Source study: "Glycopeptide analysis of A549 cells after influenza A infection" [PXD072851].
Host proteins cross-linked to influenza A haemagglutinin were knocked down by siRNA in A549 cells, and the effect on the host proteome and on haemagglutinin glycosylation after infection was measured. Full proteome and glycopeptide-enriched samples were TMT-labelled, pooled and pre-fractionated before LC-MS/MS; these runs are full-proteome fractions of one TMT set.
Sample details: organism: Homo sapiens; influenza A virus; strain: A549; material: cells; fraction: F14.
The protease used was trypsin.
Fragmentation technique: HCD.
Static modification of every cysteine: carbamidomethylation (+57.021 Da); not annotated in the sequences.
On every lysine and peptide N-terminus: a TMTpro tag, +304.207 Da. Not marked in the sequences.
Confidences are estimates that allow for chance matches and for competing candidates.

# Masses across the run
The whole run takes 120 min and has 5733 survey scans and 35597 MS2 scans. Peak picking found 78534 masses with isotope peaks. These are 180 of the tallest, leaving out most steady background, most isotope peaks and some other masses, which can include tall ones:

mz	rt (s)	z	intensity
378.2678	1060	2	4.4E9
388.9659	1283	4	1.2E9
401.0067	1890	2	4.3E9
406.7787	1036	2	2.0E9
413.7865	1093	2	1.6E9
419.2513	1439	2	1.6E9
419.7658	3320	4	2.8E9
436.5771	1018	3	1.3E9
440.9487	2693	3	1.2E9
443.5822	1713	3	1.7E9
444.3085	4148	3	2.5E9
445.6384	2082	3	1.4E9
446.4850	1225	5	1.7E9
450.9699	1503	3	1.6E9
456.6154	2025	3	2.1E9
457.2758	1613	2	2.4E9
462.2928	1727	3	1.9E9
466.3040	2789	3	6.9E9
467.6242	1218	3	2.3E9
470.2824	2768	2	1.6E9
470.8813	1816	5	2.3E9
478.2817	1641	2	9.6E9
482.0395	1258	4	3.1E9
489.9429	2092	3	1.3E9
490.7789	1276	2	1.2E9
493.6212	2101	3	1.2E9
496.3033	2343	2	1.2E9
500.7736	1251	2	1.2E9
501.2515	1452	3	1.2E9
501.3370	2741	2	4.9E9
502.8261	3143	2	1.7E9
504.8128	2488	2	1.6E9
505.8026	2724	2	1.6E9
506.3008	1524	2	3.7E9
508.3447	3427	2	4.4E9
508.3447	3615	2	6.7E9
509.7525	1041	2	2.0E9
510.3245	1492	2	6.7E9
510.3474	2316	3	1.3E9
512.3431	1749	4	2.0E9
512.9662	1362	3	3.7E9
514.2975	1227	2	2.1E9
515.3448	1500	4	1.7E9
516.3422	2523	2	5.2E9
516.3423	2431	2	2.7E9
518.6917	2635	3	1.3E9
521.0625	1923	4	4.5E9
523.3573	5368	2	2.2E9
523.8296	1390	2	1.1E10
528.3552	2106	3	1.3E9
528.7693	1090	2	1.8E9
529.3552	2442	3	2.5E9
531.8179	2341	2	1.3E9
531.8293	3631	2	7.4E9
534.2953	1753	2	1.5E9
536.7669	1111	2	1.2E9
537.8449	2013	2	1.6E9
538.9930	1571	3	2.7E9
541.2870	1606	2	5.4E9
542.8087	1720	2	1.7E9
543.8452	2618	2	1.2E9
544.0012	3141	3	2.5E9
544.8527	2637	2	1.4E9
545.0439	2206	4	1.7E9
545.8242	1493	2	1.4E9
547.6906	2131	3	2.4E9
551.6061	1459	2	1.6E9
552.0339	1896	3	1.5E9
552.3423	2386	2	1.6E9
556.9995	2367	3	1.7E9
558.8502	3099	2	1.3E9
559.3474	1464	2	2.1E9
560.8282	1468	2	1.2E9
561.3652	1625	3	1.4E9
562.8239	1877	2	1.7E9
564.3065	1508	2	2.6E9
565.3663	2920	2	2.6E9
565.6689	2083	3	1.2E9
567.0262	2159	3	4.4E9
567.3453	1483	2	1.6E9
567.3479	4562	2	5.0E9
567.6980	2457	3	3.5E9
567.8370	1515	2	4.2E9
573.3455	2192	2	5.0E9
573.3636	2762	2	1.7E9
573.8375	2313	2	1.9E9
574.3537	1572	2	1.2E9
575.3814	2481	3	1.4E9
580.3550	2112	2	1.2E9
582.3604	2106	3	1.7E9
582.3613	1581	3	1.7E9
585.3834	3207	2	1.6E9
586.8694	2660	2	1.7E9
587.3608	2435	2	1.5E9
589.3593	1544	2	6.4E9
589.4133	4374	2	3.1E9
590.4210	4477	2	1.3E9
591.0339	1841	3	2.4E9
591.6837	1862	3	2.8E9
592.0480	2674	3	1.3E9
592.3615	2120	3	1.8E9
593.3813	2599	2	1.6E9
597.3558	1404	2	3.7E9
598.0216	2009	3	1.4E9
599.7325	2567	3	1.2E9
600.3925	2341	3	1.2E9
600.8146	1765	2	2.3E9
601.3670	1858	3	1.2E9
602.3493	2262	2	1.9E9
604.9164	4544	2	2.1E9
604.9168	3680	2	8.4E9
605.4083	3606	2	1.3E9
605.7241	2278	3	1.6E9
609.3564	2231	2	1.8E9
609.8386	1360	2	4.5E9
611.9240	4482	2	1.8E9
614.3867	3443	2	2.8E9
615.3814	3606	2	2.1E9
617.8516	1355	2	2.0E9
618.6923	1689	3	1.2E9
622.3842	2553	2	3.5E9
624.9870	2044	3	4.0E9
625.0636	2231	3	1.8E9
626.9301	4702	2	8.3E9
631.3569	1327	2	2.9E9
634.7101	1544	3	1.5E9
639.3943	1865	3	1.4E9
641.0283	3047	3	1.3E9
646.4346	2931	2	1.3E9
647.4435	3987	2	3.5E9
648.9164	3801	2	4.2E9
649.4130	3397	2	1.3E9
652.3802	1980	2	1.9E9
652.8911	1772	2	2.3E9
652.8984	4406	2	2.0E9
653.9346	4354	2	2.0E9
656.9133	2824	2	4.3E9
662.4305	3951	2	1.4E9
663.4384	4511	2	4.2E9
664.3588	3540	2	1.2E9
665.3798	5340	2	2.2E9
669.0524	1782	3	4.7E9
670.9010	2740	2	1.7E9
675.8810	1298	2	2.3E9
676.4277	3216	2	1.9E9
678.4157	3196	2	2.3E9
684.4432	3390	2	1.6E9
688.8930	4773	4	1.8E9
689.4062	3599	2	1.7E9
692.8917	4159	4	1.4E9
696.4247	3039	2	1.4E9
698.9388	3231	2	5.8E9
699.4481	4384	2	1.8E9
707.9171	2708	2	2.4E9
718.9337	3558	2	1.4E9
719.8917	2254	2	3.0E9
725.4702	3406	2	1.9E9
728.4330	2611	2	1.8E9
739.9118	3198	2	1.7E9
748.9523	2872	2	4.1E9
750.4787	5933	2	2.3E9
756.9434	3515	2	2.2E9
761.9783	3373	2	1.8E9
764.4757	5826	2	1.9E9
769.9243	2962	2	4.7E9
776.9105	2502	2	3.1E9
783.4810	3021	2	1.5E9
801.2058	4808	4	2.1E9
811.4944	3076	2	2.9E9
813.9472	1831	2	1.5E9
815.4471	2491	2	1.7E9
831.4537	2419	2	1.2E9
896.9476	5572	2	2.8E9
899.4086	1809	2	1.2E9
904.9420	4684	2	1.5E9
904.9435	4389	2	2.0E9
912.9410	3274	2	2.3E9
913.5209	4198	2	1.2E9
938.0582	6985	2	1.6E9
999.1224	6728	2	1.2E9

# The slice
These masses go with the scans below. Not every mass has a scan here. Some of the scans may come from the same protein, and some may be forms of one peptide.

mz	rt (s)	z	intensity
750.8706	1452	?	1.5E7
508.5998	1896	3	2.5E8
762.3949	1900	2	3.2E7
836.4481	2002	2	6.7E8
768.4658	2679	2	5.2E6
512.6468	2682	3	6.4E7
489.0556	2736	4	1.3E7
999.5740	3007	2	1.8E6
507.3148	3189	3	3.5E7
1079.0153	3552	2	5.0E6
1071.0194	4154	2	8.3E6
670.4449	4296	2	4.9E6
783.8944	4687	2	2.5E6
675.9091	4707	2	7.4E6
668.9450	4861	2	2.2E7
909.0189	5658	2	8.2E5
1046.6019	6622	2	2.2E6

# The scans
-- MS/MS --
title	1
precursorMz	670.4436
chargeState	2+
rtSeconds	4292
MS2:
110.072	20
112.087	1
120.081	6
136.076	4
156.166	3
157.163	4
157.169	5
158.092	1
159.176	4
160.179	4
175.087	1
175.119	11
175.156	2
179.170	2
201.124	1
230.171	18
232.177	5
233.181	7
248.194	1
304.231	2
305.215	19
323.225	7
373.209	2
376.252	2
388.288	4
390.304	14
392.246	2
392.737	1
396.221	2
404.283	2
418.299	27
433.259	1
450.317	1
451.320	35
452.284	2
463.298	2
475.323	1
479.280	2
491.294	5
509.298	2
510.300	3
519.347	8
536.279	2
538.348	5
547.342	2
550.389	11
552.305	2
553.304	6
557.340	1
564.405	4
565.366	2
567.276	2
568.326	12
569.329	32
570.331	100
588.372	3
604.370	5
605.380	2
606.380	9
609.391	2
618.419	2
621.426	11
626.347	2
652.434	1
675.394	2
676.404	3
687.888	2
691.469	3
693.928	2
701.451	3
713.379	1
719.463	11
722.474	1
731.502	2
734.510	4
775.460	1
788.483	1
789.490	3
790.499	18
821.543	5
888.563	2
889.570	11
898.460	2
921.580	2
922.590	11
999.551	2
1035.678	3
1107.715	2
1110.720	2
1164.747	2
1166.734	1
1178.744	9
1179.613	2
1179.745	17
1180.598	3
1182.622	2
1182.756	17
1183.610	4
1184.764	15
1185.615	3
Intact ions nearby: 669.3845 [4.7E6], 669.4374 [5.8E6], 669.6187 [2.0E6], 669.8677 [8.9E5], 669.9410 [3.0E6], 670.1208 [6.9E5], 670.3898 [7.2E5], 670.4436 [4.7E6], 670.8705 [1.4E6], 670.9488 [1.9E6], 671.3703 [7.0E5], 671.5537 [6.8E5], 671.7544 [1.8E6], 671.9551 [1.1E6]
Peptide: ITVLASK (0.98)
Source protein: Protein PTHB1 (BBS9, Q3SYG4)
Ion assignments: 305.215 intact tag | 390.304 a1 | 418.299 b1 | 451.320 y1 | 519.347 b2 | 538.348 y2 | 609.391 y3 | 618.419 b3 | 722.474 y4 | 731.502 b4 | 821.543 y5 | 889.570 b6 | 922.590 y6

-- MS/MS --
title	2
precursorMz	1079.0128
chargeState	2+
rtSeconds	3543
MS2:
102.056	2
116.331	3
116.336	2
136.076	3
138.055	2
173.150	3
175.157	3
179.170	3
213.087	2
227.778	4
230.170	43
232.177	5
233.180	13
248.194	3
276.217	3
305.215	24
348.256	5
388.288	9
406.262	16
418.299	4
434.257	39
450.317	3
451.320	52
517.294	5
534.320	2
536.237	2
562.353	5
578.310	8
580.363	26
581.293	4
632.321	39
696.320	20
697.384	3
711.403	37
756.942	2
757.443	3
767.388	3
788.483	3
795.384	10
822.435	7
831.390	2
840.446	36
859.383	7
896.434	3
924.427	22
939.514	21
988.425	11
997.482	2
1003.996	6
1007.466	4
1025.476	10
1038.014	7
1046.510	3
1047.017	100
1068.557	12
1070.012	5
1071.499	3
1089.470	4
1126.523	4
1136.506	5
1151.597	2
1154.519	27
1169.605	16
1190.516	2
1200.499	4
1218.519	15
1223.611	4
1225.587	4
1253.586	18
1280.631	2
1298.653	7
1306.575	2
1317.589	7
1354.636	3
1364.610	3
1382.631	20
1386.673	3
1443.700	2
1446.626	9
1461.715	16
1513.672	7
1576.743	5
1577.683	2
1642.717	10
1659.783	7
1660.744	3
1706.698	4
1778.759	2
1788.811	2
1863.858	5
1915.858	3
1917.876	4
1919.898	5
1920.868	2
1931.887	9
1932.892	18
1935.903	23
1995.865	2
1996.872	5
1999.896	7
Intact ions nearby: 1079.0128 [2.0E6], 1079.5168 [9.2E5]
Peptide: EM[+15.9949]DYETEVEMEK (0.99)
Source protein: Nuclear pore complex protein Nup160 (NUP160, Q12769)
Ion assignments: 102.056 imm E | 136.076 imm Y | 305.215 intact tag | 406.262 a1 | 434.257 b1 | 451.320 y1 | 517.294 b2-CH4SO | 562.353 y2-H2O | 580.363 y2 | 581.293 b2 | 632.321 b3-CH4SO | 696.320 b3 | 711.403 y3 | 795.384 b4-CH4SO | 822.435 y4-H2O | 831.390 a4 | 840.446 y4 | 859.383 b4 | 924.427 b5-CH4SO | 939.514 y5 | 988.425 b5 | 1025.476 b6-CH4SO | 1047.017 p-CH4SO²⁺ | 1068.557 y6 | 1070.012 p-H2O²⁺ | 1089.470 b6 | 1151.597 y7-H2O | 1154.519 b7-CH4SO | 1169.605 y7 | 1190.516 a7 | 1200.499 b7-H2O | 1218.519 b7 | 1253.586 b8-CH4SO | 1280.631 y8-H2O | 1298.653 y8 | 1317.589 b8 | 1382.631 b9-CH4SO | 1443.700 y9-H2O | 1446.626 b9 | 1461.715 y9 | 1513.672 b10-CH4SO | 1576.743 y10 | 1642.717 b11-CH4SO | 1659.783 y11-CH4SO | 1706.698 b11

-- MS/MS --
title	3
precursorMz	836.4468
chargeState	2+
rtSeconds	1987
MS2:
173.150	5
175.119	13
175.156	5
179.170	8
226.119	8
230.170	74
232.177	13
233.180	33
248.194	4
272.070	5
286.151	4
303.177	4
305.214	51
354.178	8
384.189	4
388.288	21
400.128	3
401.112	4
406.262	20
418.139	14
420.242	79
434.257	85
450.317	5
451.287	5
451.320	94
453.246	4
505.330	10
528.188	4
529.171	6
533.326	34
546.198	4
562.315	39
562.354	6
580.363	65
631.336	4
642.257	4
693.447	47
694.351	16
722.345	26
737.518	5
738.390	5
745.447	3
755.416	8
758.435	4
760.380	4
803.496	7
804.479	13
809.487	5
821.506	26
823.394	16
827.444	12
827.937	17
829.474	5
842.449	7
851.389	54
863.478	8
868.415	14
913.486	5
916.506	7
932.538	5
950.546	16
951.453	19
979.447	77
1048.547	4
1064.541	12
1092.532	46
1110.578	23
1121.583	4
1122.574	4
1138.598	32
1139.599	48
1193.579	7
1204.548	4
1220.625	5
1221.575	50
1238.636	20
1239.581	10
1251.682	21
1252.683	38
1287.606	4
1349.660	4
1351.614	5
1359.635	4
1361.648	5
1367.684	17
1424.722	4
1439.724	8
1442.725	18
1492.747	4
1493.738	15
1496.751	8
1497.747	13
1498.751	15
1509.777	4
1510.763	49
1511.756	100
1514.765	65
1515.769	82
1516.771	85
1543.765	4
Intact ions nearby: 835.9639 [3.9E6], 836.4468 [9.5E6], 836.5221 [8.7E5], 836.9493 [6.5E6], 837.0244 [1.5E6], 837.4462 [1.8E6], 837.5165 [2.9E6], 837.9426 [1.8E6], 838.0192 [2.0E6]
Peptide: EQCEQLEK (0.99)
Source protein: Cytochrome b-c1 complex subunit 6, mitochondrial (UQCRH, P07919) (or a close relative)
Ion assignments: 305.214 intact tag | 400.128 int QCE-H2O | 406.262 a1 | 418.139 int QCE | 434.257 b1 | 451.320 y1 | 546.198 int QCEQ | 562.315 b2 | 562.354 y2-H2O | 580.363 y2 | 693.447 y3 | 694.351 a3 | 722.345 b3 | 803.496 y4-H2O | 804.479 y4-NH3 | 821.506 y4 | 823.394 a4 | 827.444 p-H2O²⁺ | 827.937 p-NH3²⁺ | 851.389 b4 | 932.538 y5-H2O | 950.546 y5 | 951.453 a5 | 979.447 b5 | 1064.541 a6 | 1092.532 b6 | 1110.578 y6 | 1193.579 a7 | 1204.548 b7-NH3 | 1220.625 y7-H2O | 1221.575 b7 | 1238.636 y7

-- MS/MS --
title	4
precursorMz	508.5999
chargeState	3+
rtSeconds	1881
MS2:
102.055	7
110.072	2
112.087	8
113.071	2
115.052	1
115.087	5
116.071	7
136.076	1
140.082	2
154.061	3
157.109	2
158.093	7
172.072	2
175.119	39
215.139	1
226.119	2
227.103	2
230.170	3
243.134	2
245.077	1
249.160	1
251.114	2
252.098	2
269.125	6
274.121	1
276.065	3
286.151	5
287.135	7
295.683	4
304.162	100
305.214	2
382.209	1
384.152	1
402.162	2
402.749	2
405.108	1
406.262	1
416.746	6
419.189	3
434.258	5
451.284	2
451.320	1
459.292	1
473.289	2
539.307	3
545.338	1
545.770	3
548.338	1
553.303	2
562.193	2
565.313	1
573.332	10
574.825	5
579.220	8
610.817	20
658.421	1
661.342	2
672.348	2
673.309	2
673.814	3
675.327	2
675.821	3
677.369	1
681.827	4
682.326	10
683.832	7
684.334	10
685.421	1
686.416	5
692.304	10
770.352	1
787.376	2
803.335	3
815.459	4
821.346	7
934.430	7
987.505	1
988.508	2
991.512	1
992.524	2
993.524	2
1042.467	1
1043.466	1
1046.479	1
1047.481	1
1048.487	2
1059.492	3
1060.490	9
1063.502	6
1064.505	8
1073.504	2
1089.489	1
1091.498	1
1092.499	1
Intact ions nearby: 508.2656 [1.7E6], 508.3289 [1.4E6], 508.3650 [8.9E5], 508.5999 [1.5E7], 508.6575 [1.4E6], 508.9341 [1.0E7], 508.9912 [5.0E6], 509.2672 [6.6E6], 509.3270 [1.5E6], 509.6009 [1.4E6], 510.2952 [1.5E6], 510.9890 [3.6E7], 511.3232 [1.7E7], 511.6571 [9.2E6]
Peptide: ERLELCDER (0.99)
Source protein: Cytochrome b-c1 complex subunit 6, mitochondrial (UQCRH, P07919)
Ion assignments: 102.055 imm E | 112.087 imm R-NH3 | 157.109 y1-H2O | 158.093 y1-NH3 | 175.119 y1 | 215.139 int LE-CO | 243.134 int LE | 245.077 int DE | 274.121 int LC | 276.065 int CD | 286.151 y2-H2O | 287.135 y2-NH3 | 295.683 b2²⁺ | 304.162 y2 | 305.214 intact tag | 402.162 y3-NH3 | 405.108 int CDE | 406.262 a1 | 416.746 b4²⁺ | 419.189 y3 | 434.258 b1 | 473.289 b5²⁺ | 545.770 y8²⁺ | 553.303 b6²⁺ | 562.193 y4-NH3 | 573.332 b2-NH3 | 579.220 y4 | 610.817 b7²⁺ | 686.416 b3-NH3 | 692.304 y5 | 803.335 y6-H2O | 815.459 b4-NH3 | 821.346 y6 | 934.430 y7 | 1073.504 y8-NH3

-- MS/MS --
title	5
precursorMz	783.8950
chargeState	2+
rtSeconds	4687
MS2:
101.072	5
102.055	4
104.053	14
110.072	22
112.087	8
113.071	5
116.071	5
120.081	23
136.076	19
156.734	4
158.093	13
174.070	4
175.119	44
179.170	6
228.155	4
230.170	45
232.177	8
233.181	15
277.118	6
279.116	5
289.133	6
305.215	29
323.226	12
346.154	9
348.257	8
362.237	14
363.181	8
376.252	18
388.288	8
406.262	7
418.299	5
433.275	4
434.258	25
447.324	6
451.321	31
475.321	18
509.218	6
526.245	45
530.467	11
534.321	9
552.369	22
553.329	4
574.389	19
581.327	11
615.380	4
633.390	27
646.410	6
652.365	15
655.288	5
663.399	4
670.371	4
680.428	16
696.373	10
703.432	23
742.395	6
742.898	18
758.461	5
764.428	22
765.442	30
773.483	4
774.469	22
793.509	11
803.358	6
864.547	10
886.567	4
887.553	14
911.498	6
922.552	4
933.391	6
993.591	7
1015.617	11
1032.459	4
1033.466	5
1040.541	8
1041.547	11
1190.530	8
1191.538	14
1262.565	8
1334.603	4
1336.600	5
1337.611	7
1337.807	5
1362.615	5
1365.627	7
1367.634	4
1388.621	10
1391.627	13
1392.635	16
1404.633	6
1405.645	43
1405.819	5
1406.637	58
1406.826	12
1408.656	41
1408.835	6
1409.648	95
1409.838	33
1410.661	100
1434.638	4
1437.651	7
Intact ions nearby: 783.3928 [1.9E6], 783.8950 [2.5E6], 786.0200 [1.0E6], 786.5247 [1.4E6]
Peptide: AGTVMFEYGMR selected as M+1 (0.99)
Source protein: Nuclear pore complex protein Nup160 (NUP160, Q12769)
Ion assignments: 102.055 imm E | 104.053 imm M | 112.087 imm R-NH3 | 120.081 imm F | 136.076 imm Y | 158.093 y1-NH3 | 175.119 y1 | 289.133 y2-NH3 | 305.215 intact tag | 346.154 y3-NH3 | 348.257 a1 | 363.181 y3 | 376.252 b1 | 433.275 b2 | 509.218 y4-NH3 | 526.245 y4 | 534.321 b3 | 615.380 b4-H2O | 633.390 b4 | 655.288 y5 | 764.428 b5 | 911.498 b6 | 933.391 y7 | 1032.459 y8 | 1033.466 y8 13C | 1040.541 b7 | 1041.547 b7 13C | 1190.530 y10 | 1191.538 y10 13C

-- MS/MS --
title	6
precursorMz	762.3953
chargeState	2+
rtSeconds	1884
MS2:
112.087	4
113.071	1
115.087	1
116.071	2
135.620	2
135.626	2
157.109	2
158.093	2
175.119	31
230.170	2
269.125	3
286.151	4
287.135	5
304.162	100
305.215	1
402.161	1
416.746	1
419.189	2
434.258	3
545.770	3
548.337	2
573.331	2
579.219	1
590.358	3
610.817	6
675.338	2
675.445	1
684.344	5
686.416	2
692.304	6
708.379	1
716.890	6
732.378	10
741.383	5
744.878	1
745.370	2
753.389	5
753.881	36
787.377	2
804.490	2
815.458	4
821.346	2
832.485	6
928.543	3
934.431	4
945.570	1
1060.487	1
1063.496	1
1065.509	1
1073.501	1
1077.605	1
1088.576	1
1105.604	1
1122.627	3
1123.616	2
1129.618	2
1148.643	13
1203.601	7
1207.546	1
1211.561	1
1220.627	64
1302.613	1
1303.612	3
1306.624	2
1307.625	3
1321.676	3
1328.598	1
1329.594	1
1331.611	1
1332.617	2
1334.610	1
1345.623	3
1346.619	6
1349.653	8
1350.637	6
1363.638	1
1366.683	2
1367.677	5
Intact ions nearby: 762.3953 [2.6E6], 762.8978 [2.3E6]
The same neutral mass as scan 4, at another charge and at about the same time. Shared peaks include that scan's y1, y2, y3, y4, y5, y6, y7 and y8²⁺.
Peptide: ERLELCDER (0.99)
Source protein: Cytochrome b-c1 complex subunit 6, mitochondrial (UQCRH, P07919)
Ion assignments: 112.087 imm R-NH3 | 157.109 y1-H2O | 158.093 y1-NH3 | 175.119 y1 | 286.151 y2-H2O | 287.135 y2-NH3 | 304.162 y2 | 305.215 intact tag | 402.161 y3-NH3 | 416.746 b4²⁺ | 419.189 y3 | 434.258 b1 | 545.770 y8²⁺ | 573.331 b2-NH3 | 579.219 y4 | 590.358 b2 | 610.817 b7²⁺ | 675.338 b8²⁺ | 675.445 a3 | 686.416 b3-NH3 | 692.304 y5 | 753.389 p-H2O²⁺ | 753.881 p-NH3²⁺ | 804.490 a4 | 815.458 b4-NH3 | 821.346 y6 | 832.485 b4 | 928.543 b5-NH3 | 934.431 y7 | 945.570 b5 | 1073.501 y8-NH3 | 1077.605 a6 | 1088.576 b6-NH3 | 1105.604 b6 | 1203.601 b7-NH3 | 1220.627 b7

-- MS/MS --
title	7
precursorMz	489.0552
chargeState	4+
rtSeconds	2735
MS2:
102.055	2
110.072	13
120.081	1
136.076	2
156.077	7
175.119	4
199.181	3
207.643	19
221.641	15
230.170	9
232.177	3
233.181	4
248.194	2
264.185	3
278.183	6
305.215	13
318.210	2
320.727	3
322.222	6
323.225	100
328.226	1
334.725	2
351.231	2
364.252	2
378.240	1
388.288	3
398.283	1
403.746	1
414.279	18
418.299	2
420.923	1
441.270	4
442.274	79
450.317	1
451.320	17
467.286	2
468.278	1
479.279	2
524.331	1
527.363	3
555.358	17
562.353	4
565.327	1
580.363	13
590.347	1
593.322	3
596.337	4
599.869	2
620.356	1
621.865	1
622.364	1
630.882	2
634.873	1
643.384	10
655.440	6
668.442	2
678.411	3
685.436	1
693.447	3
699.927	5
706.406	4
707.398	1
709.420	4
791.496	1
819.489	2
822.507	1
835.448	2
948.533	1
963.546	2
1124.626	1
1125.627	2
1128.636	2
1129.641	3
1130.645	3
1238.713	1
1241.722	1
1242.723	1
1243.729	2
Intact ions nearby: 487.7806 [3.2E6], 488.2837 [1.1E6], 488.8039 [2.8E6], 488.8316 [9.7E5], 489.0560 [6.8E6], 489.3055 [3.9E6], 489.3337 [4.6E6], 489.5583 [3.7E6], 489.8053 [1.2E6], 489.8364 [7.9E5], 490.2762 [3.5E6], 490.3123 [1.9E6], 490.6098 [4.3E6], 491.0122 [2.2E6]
Peptide: HLLM[+15.9949]GTRILFK (0.99)
Source protein: Sorting nexin-14 (SNX14, Q9Y5W7)
Ion assignments: 110.072 imm H | 120.081 imm F | 221.641 b1²⁺ | 278.183 b2²⁺ | 305.215 intact tag | 334.725 b3²⁺ | 414.279 a1 | 442.274 b1 | 451.320 y1 | 527.363 a2 | 555.358 b2 | 565.327 b7²⁺ | 621.865 b8²⁺ | 622.364 b8²⁺ 13C | 634.873 y8-NH3²⁺ | 643.384 y8²⁺ | 668.442 b3 | 678.411 b9²⁺ | 699.927 y9²⁺ | 1129.641 b7 | 1130.645 b7 13C | 1242.723 b8 | 1243.729 b8 13C

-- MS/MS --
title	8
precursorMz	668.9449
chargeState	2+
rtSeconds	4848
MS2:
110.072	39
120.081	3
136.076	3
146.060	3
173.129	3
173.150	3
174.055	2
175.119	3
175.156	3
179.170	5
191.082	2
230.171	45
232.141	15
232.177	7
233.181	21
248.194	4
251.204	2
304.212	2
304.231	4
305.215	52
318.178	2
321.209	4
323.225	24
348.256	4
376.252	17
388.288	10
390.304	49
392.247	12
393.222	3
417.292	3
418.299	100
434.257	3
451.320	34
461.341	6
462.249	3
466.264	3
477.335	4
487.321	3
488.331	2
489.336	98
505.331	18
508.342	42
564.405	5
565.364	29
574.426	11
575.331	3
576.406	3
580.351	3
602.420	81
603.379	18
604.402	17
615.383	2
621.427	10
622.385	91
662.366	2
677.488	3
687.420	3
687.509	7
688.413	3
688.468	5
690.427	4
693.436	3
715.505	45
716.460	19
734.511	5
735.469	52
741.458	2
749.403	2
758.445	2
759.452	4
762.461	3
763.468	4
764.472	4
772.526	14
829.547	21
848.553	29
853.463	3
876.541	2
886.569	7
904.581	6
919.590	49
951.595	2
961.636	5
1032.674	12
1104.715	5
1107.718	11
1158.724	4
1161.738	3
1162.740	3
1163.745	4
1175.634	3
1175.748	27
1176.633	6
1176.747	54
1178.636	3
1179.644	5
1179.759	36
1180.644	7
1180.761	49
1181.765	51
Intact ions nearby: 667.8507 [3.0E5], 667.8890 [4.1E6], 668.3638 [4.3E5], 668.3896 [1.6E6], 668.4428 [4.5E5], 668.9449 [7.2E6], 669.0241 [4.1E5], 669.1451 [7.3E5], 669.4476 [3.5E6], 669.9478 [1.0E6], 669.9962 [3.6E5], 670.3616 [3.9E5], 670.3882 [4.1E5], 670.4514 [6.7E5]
Peptide: IALLGGGK (0.99)
Source protein: General transcription factor IIH subunit 4 (GTF2H4, Q92759)
Ion assignments: 305.215 intact tag | 390.304 a1 | 418.299 b1 | 451.320 y1 | 461.341 a2 | 489.336 b2 | 508.342 y2 | 565.364 y3 | 574.426 a3 | 602.420 b3 | 622.385 y4 | 687.509 a4 | 715.505 b4 | 735.469 y5 | 772.526 b5 | 829.547 b6 | 848.553 y6 | 886.569 b7 | 919.590 y7

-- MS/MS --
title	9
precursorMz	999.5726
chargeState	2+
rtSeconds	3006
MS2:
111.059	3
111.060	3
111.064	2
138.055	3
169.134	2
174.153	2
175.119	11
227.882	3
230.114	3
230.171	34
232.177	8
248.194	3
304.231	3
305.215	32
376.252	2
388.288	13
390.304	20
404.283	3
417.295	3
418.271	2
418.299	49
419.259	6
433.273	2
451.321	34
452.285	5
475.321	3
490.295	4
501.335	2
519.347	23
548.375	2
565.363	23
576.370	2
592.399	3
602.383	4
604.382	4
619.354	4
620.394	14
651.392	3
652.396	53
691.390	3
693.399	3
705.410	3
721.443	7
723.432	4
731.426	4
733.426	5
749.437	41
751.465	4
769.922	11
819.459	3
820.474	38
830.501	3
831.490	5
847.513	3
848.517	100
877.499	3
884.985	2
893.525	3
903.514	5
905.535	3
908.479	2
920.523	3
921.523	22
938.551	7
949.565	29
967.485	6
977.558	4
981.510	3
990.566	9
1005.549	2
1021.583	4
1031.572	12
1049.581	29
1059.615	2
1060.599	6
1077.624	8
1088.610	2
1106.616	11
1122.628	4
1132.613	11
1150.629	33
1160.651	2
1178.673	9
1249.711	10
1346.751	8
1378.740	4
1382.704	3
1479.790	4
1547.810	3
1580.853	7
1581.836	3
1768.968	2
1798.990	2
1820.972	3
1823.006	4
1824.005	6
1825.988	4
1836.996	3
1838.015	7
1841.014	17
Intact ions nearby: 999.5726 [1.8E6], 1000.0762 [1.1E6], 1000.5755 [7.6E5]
Peptide: LTTEATQTPVSNK (0.99)
Source protein: Nucleolar and spindle-associated protein 1 (NUSAP1, Q9BXS6)
Ion assignments: 230.114 int TQ | 305.215 intact tag | 390.304 a1 | 418.299 b1 | 451.321 y1 | 501.335 b2-H2O | 519.347 b2 | 565.363 y2 | 592.399 a3 | 602.383 b3-H2O | 620.394 b3 | 652.396 y3 | 721.443 a4 | 731.426 b4-H2O | 749.437 b4 | 751.465 y4 | 820.474 b5 | 830.501 y5-H2O | 831.490 y5-NH3 | 848.517 y5 | 893.525 a6 | 903.514 b6-H2O | 921.523 b6 | 949.565 y6 | 990.566 p-H2O²⁺ | 1021.583 a7 | 1031.572 b7-H2O | 1049.581 b7 | 1059.615 y7-H2O | 1060.599 y7-NH3 | 1077.624 y7 | 1122.628 a8 | 1132.613 b8-H2O | 1150.629 b8 | 1160.651 y8-H2O | 1178.673 y8 | 1249.711 y9 | 1346.751 b10 | 1378.740 y10 | 1479.790 y11 | 1580.853 y12

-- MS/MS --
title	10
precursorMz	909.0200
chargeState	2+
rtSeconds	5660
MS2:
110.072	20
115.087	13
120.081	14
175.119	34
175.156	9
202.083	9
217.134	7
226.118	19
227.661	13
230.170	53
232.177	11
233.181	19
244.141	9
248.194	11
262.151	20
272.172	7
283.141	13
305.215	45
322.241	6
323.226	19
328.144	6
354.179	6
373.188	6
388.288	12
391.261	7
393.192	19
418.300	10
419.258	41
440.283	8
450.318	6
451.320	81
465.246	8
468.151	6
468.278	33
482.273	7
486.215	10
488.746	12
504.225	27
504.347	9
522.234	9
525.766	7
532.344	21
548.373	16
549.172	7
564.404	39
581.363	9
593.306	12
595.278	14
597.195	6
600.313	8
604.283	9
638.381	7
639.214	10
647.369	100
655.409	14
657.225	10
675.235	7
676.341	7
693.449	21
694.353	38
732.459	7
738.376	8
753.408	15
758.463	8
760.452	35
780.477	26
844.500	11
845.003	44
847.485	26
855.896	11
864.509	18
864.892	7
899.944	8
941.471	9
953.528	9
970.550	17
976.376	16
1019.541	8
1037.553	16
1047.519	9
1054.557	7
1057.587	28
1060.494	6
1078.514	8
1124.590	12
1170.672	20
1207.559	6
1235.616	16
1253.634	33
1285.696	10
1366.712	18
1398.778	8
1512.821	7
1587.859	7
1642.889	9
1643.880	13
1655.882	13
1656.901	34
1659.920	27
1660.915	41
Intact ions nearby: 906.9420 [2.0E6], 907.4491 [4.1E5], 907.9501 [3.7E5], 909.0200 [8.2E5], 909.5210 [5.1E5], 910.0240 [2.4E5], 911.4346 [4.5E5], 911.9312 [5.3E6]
Peptide: NLDLSW[+3.9949]SELK (0.90)
Source protein: Nuclear pore complex protein Nup160 (NUP160, Q12769)
Ion assignments: 305.215 intact tag | 391.261 a1 | 419.258 b1 | 451.320 y1 | 504.347 a2 | 532.344 b2 | 564.404 y2 | 647.369 b3 | 693.449 y3 | 732.459 a4 | 760.452 b4 | 780.477 y4 | 847.485 b5 | 953.528 y5-NH3 | 970.550 y5 | 1019.541 b6-H2O | 1037.553 b6 | 1057.587 y6 | 1124.590 b7 | 1170.672 y7 | 1235.616 b8-H2O | 1253.634 b8 | 1285.696 y8 | 1366.712 b9 | 1398.778 y9

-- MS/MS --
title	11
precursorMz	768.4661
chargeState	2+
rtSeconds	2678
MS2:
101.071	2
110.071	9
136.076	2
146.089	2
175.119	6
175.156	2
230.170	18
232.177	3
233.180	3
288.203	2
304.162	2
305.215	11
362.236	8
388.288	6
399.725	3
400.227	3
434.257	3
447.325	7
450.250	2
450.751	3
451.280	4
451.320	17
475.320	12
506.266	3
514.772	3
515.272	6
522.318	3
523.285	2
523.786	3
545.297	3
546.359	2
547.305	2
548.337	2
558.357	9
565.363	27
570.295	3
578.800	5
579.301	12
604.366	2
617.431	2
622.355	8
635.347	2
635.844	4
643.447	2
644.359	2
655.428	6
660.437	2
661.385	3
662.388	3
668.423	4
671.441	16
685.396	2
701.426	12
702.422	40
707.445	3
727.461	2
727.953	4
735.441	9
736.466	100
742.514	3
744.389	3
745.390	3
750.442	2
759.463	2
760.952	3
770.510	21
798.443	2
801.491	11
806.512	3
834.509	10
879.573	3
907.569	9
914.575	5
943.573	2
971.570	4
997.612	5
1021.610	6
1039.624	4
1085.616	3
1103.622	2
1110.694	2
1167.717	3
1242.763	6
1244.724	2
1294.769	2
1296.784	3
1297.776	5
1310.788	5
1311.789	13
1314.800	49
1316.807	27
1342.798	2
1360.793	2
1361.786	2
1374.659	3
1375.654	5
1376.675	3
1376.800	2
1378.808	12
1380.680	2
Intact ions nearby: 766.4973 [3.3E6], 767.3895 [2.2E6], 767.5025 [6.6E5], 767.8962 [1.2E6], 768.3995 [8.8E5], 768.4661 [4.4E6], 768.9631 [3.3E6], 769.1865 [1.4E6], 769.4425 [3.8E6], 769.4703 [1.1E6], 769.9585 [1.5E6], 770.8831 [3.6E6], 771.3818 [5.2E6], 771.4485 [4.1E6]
Peptide: GLM[+15.9949]LVHNK (0.99)
Source protein: Glucosamine-6-phosphate deaminase 1 (GNPDA1, P46926)
Ion assignments: 110.071 imm H | 305.215 intact tag | 362.236 b1 | 447.325 a2 | 451.320 y1 | 475.320 b2 | 548.337 y2-NH3 | 558.357 b3-CH4SO | 565.363 y2 | 622.355 b3 | 671.441 b4-CH4SO | 685.396 y3-NH3 | 702.422 y3 | 707.445 a4 | 735.441 b4 | 736.466 p-CH4SO²⁺ | 759.463 p-H2O²⁺ | 770.510 b5-CH4SO | 801.491 y4 | 806.512 a5 | 834.509 b5 | 907.569 b6-CH4SO | 914.575 y5 | 943.573 a6 | 971.570 b6 | 997.612 y6-CH4SO | 1021.610 b7-CH4SO | 1085.616 b7 | 1110.694 y7-CH4SO

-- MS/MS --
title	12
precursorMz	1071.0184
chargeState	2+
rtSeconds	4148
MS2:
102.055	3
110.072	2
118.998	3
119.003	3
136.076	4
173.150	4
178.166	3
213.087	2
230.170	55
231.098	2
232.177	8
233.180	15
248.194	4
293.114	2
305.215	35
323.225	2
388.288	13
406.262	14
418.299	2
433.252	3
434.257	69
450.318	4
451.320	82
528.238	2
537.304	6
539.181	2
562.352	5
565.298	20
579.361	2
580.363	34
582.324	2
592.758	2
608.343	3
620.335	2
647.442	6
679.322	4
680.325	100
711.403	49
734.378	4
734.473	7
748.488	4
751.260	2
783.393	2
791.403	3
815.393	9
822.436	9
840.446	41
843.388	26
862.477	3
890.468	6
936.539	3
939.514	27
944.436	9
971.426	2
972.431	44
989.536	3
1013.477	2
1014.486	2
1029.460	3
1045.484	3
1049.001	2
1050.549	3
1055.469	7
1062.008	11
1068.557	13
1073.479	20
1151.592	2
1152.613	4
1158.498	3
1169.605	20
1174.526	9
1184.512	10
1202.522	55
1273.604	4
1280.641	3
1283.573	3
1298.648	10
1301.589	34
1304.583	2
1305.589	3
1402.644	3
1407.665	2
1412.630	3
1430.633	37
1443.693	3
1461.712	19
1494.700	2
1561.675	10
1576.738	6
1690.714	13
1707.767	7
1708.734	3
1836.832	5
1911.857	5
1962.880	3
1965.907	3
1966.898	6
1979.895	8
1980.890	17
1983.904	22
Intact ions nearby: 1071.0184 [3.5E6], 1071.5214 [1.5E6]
Compared with scan 2, this peptide measures about 15.99 Da lighter. Recurring here: scan 2's y3, y4, y5, y6, y7, y8, y9 and y10. Moved by the same mass: scan 2's b2 to 565.298, b3 to 680.325, b4 to 843.388, b5 to 972.431, b6 to 1073.479.
Peptide: EMDYETEVEMEK (0.99)
Source protein: Nuclear pore complex protein Nup160 (NUP160, Q12769)
Ion assignments: 102.055 imm E | 136.076 imm Y | 213.087 int ET-H2O | 231.098 int ET | 293.114 int YE | 305.215 intact tag | 406.262 a1 | 434.257 b1 | 451.320 y1 | 537.304 a2 | 539.181 int MDYE | 562.352 y2-H2O | 565.298 b2 | 580.363 y2 | 680.325 b3 | 711.403 y3 | 815.393 a4 | 822.436 y4-H2O | 840.446 y4 | 843.388 b4 | 939.514 y5 | 944.436 a5 | 972.431 b5 | 1045.484 a6 | 1050.549 y6-H2O | 1055.469 b6-H2O | 1062.008 p-H2O²⁺ | 1068.557 y6 | 1073.479 b6 | 1151.592 y7-H2O | 1169.605 y7 | 1174.526 a7 | 1184.512 b7-H2O | 1202.522 b7 | 1273.604 a8 | 1280.641 y8-H2O | 1283.573 b8-H2O | 1298.648 y8 | 1301.589 b8 | 1402.644 a9 | 1412.630 b9-H2O | 1430.633 b9 | 1443.693 y9-H2O | 1461.712 y9 | 1561.675 b10 | 1576.738 y10 | 1690.714 b11 | 1707.767 y11

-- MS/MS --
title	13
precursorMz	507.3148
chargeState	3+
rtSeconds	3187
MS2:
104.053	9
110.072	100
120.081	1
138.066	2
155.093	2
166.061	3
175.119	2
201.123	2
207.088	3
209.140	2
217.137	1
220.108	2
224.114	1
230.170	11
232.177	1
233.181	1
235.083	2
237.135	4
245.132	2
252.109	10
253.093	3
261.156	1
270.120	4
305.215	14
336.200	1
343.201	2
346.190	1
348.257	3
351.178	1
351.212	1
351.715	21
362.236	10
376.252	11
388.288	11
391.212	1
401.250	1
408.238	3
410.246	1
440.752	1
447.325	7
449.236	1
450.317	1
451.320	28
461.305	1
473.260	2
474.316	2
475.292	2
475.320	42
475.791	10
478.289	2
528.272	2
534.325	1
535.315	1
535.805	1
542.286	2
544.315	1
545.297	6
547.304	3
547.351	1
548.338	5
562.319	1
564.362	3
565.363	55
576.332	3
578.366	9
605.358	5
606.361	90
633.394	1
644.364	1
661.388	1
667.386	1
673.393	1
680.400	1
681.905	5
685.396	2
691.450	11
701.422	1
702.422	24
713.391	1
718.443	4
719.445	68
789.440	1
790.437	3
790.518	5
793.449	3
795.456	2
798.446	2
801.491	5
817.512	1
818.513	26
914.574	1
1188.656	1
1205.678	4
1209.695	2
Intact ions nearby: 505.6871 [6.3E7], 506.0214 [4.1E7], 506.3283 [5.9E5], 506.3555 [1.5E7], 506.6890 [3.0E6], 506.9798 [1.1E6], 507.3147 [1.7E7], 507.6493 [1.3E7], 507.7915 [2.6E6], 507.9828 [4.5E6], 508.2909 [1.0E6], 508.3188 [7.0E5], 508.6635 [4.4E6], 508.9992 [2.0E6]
Relative to scan 11, the neutral mass is about 16.00 Da lighter. Shared peaks include scan 11's b1, b2, y1, y2, y3, y4 and y5. Shifted by that mass: that scan's b3 to 606.361, b4 to 719.445, b5 to 818.513.
Peptide: GLMLVHNK (0.99)
Source protein: Glucosamine-6-phosphate deaminase 1 (GNPDA1, P46926)
Ion assignments: 104.053 imm M | 110.072 imm H | 209.140 int VH-CO | 217.137 int LM-CO | 224.114 int HN-CO | 237.135 int VH | 245.132 int LM | 252.109 int HN | 305.215 intact tag | 343.201 y3-NH3²⁺ | 351.178 int VHN | 351.715 y3²⁺ | 362.236 b1 | 401.250 y4²⁺ | 447.325 a2 | 451.320 y1 | 475.320 b2 | 478.289 b6²⁺ | 535.315 b7²⁺ | 547.351 y2-H2O | 548.338 y2-NH3 | 565.363 y2 | 578.366 a3 | 606.361 b3 | 685.396 y3-NH3 | 691.450 a4 | 702.422 y3 | 719.445 b4 | 790.518 a5 | 801.491 y4 | 818.513 b5 | 914.574 y5

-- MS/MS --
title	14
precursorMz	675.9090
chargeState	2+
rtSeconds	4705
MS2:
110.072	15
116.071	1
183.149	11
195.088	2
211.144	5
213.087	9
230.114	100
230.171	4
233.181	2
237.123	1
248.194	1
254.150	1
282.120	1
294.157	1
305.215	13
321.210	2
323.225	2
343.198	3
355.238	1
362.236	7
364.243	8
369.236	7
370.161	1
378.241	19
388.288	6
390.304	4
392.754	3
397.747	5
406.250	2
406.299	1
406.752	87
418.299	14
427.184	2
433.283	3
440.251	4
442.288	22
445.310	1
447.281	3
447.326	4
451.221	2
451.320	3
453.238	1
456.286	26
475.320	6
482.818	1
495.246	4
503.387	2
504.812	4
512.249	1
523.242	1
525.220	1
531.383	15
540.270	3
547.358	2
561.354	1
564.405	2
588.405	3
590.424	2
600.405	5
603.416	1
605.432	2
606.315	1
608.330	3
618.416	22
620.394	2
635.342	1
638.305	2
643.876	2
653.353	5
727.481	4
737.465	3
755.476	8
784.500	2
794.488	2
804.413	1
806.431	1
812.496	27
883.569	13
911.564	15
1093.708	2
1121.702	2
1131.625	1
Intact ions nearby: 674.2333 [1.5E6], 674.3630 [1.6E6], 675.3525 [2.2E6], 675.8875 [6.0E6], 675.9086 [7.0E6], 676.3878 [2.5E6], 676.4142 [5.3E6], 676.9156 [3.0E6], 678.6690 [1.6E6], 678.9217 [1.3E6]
Peptide: LLSHGVPLPN (0.99)
Source protein: Nuclear pore complex protein Nup160 (NUP160, Q12769)
Ion assignments: 110.072 imm H | 183.149 int PL-CO | 195.088 int HG | 211.144 int PL | 213.087 y2-NH3 | 230.114 y2 | 254.150 int GVP | 282.120 int SHG | 294.157 int HGV | 305.215 intact tag | 343.198 y3 | 390.304 a1 | 397.747 b5-H2O²⁺ | 406.752 b5²⁺ | 418.299 b1 | 440.251 y4 | 447.281 b6-H2O²⁺ | 456.286 b6²⁺ | 503.387 a2 | 504.812 b7²⁺ | 531.383 b2 | 561.354 b8²⁺ | 590.424 a3 | 600.405 b3-H2O | 618.416 b3 | 727.481 a4 | 737.465 b4-H2O | 755.476 b4 | 784.500 a5 | 794.488 b5-H2O | 812.496 b5 | 883.569 a6 | 911.564 b6 | 1093.708 a8 | 1121.702 b8

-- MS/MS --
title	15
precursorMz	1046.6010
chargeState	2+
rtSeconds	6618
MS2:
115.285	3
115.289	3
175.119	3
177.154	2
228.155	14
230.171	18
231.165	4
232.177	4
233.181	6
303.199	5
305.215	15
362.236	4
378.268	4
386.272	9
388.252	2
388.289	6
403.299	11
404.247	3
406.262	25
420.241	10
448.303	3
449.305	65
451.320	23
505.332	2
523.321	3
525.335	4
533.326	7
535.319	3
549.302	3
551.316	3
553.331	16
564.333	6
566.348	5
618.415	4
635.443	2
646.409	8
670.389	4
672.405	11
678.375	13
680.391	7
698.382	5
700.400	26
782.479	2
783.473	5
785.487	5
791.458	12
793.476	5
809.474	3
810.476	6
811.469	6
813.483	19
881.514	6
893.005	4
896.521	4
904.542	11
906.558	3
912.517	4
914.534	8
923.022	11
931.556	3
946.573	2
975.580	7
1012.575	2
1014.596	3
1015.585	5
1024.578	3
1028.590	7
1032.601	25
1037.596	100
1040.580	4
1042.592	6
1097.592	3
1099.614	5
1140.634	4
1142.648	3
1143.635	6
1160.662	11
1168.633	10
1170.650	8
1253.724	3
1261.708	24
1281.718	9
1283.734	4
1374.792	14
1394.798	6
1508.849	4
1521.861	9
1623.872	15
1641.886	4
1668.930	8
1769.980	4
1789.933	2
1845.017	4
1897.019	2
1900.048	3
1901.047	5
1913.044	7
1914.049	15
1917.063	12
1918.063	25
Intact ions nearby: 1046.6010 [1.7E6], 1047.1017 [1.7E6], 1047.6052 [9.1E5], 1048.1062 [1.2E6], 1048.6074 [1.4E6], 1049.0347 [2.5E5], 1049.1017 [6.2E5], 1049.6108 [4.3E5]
Peptide: TFFLTQGSLLNDK (0.99)
Source protein: Neuraminidase (NA, A0A3G1S3B9, Influenza A virus)
Ion assignments: 305.215 intact tag | 378.268 a1 | 406.262 b1 | 451.320 y1 | 525.335 a2 | 535.319 b2-H2O | 553.331 b2 | 566.348 y2 | 672.405 a3 | 680.391 y3 | 700.400 b3 | 785.487 a4 | 793.476 y4 | 813.483 b4 | 896.521 b5-H2O | 906.558 y5 | 914.534 b5 | 975.580 y6-H2O | 1014.596 a6 | 1024.578 b6-H2O | 1032.601 y7-H2O | 1037.596 p-H2O²⁺ | 1042.592 b6 | 1099.614 b7 | 1160.662 y8-H2O | 1168.633 b8-H2O | 1261.708 y9-H2O | 1281.718 b9-H2O | 1374.792 y10-H2O | 1394.798 b10-H2O | 1508.849 b11-H2O | 1521.861 y11-H2O | 1623.872 b12-H2O | 1641.886 b12 | 1668.930 y12-H2O

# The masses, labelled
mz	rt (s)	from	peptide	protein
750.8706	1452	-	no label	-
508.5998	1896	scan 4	ERLELCDER	UQCRH
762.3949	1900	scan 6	ERLELCDER	UQCRH
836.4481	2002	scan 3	EQCEQLEK	UQCRH (or a close relative)
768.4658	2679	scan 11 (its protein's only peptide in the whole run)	GLM[+15.9949]LVHNK	GNPDA1 (rests on one peptide)
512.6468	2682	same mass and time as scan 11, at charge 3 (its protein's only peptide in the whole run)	GLM[+15.9949]LVHNK	GNPDA1 (rests on one peptide)
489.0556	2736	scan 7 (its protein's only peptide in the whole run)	HLLM[+15.9949]GTRILFK	SNX14 (rests on one peptide)
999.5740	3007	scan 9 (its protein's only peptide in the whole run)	LTTEATQTPVSNK	NUSAP1 (rests on one peptide)
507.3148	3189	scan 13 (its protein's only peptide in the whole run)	GLMLVHNK	GNPDA1 (rests on one peptide)
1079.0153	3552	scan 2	EM[+15.9949]DYETEVEMEK	NUP160
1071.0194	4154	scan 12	EMDYETEVEMEK	NUP160
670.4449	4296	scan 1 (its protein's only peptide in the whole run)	ITVLASK	BBS9 (rests on one peptide)
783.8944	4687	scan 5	AGTVMFEYGMR selected as M+1	NUP160
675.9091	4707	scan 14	LLSHGVPLPN	NUP160
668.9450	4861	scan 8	IALLGGGK	GTF2H4
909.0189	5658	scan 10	NLDLSW[+3.9949]SELK	NUP160
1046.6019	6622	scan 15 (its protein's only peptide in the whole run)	TFFLTQGSLLNDK	Neuraminidase (A0A3G1S3B9) (rests on one peptide)

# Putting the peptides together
- Scans 2, 5, 10, 12 and 14: 4 peptides of Nuclear pore complex protein Nup160 (NUP160, Q12769). These scans cover residues 486-495, 678-689, 1097-1107 and 1314-1323 of its 1436 residues.
- Scans 3, 4 and 6: 2 peptides of Cytochrome b-c1 complex subunit 6, mitochondrial (UQCRH, P07919). These scans cover residues 35-42 and 48-56 of its 91 residues. 1 of the peptides could also come from a close relative.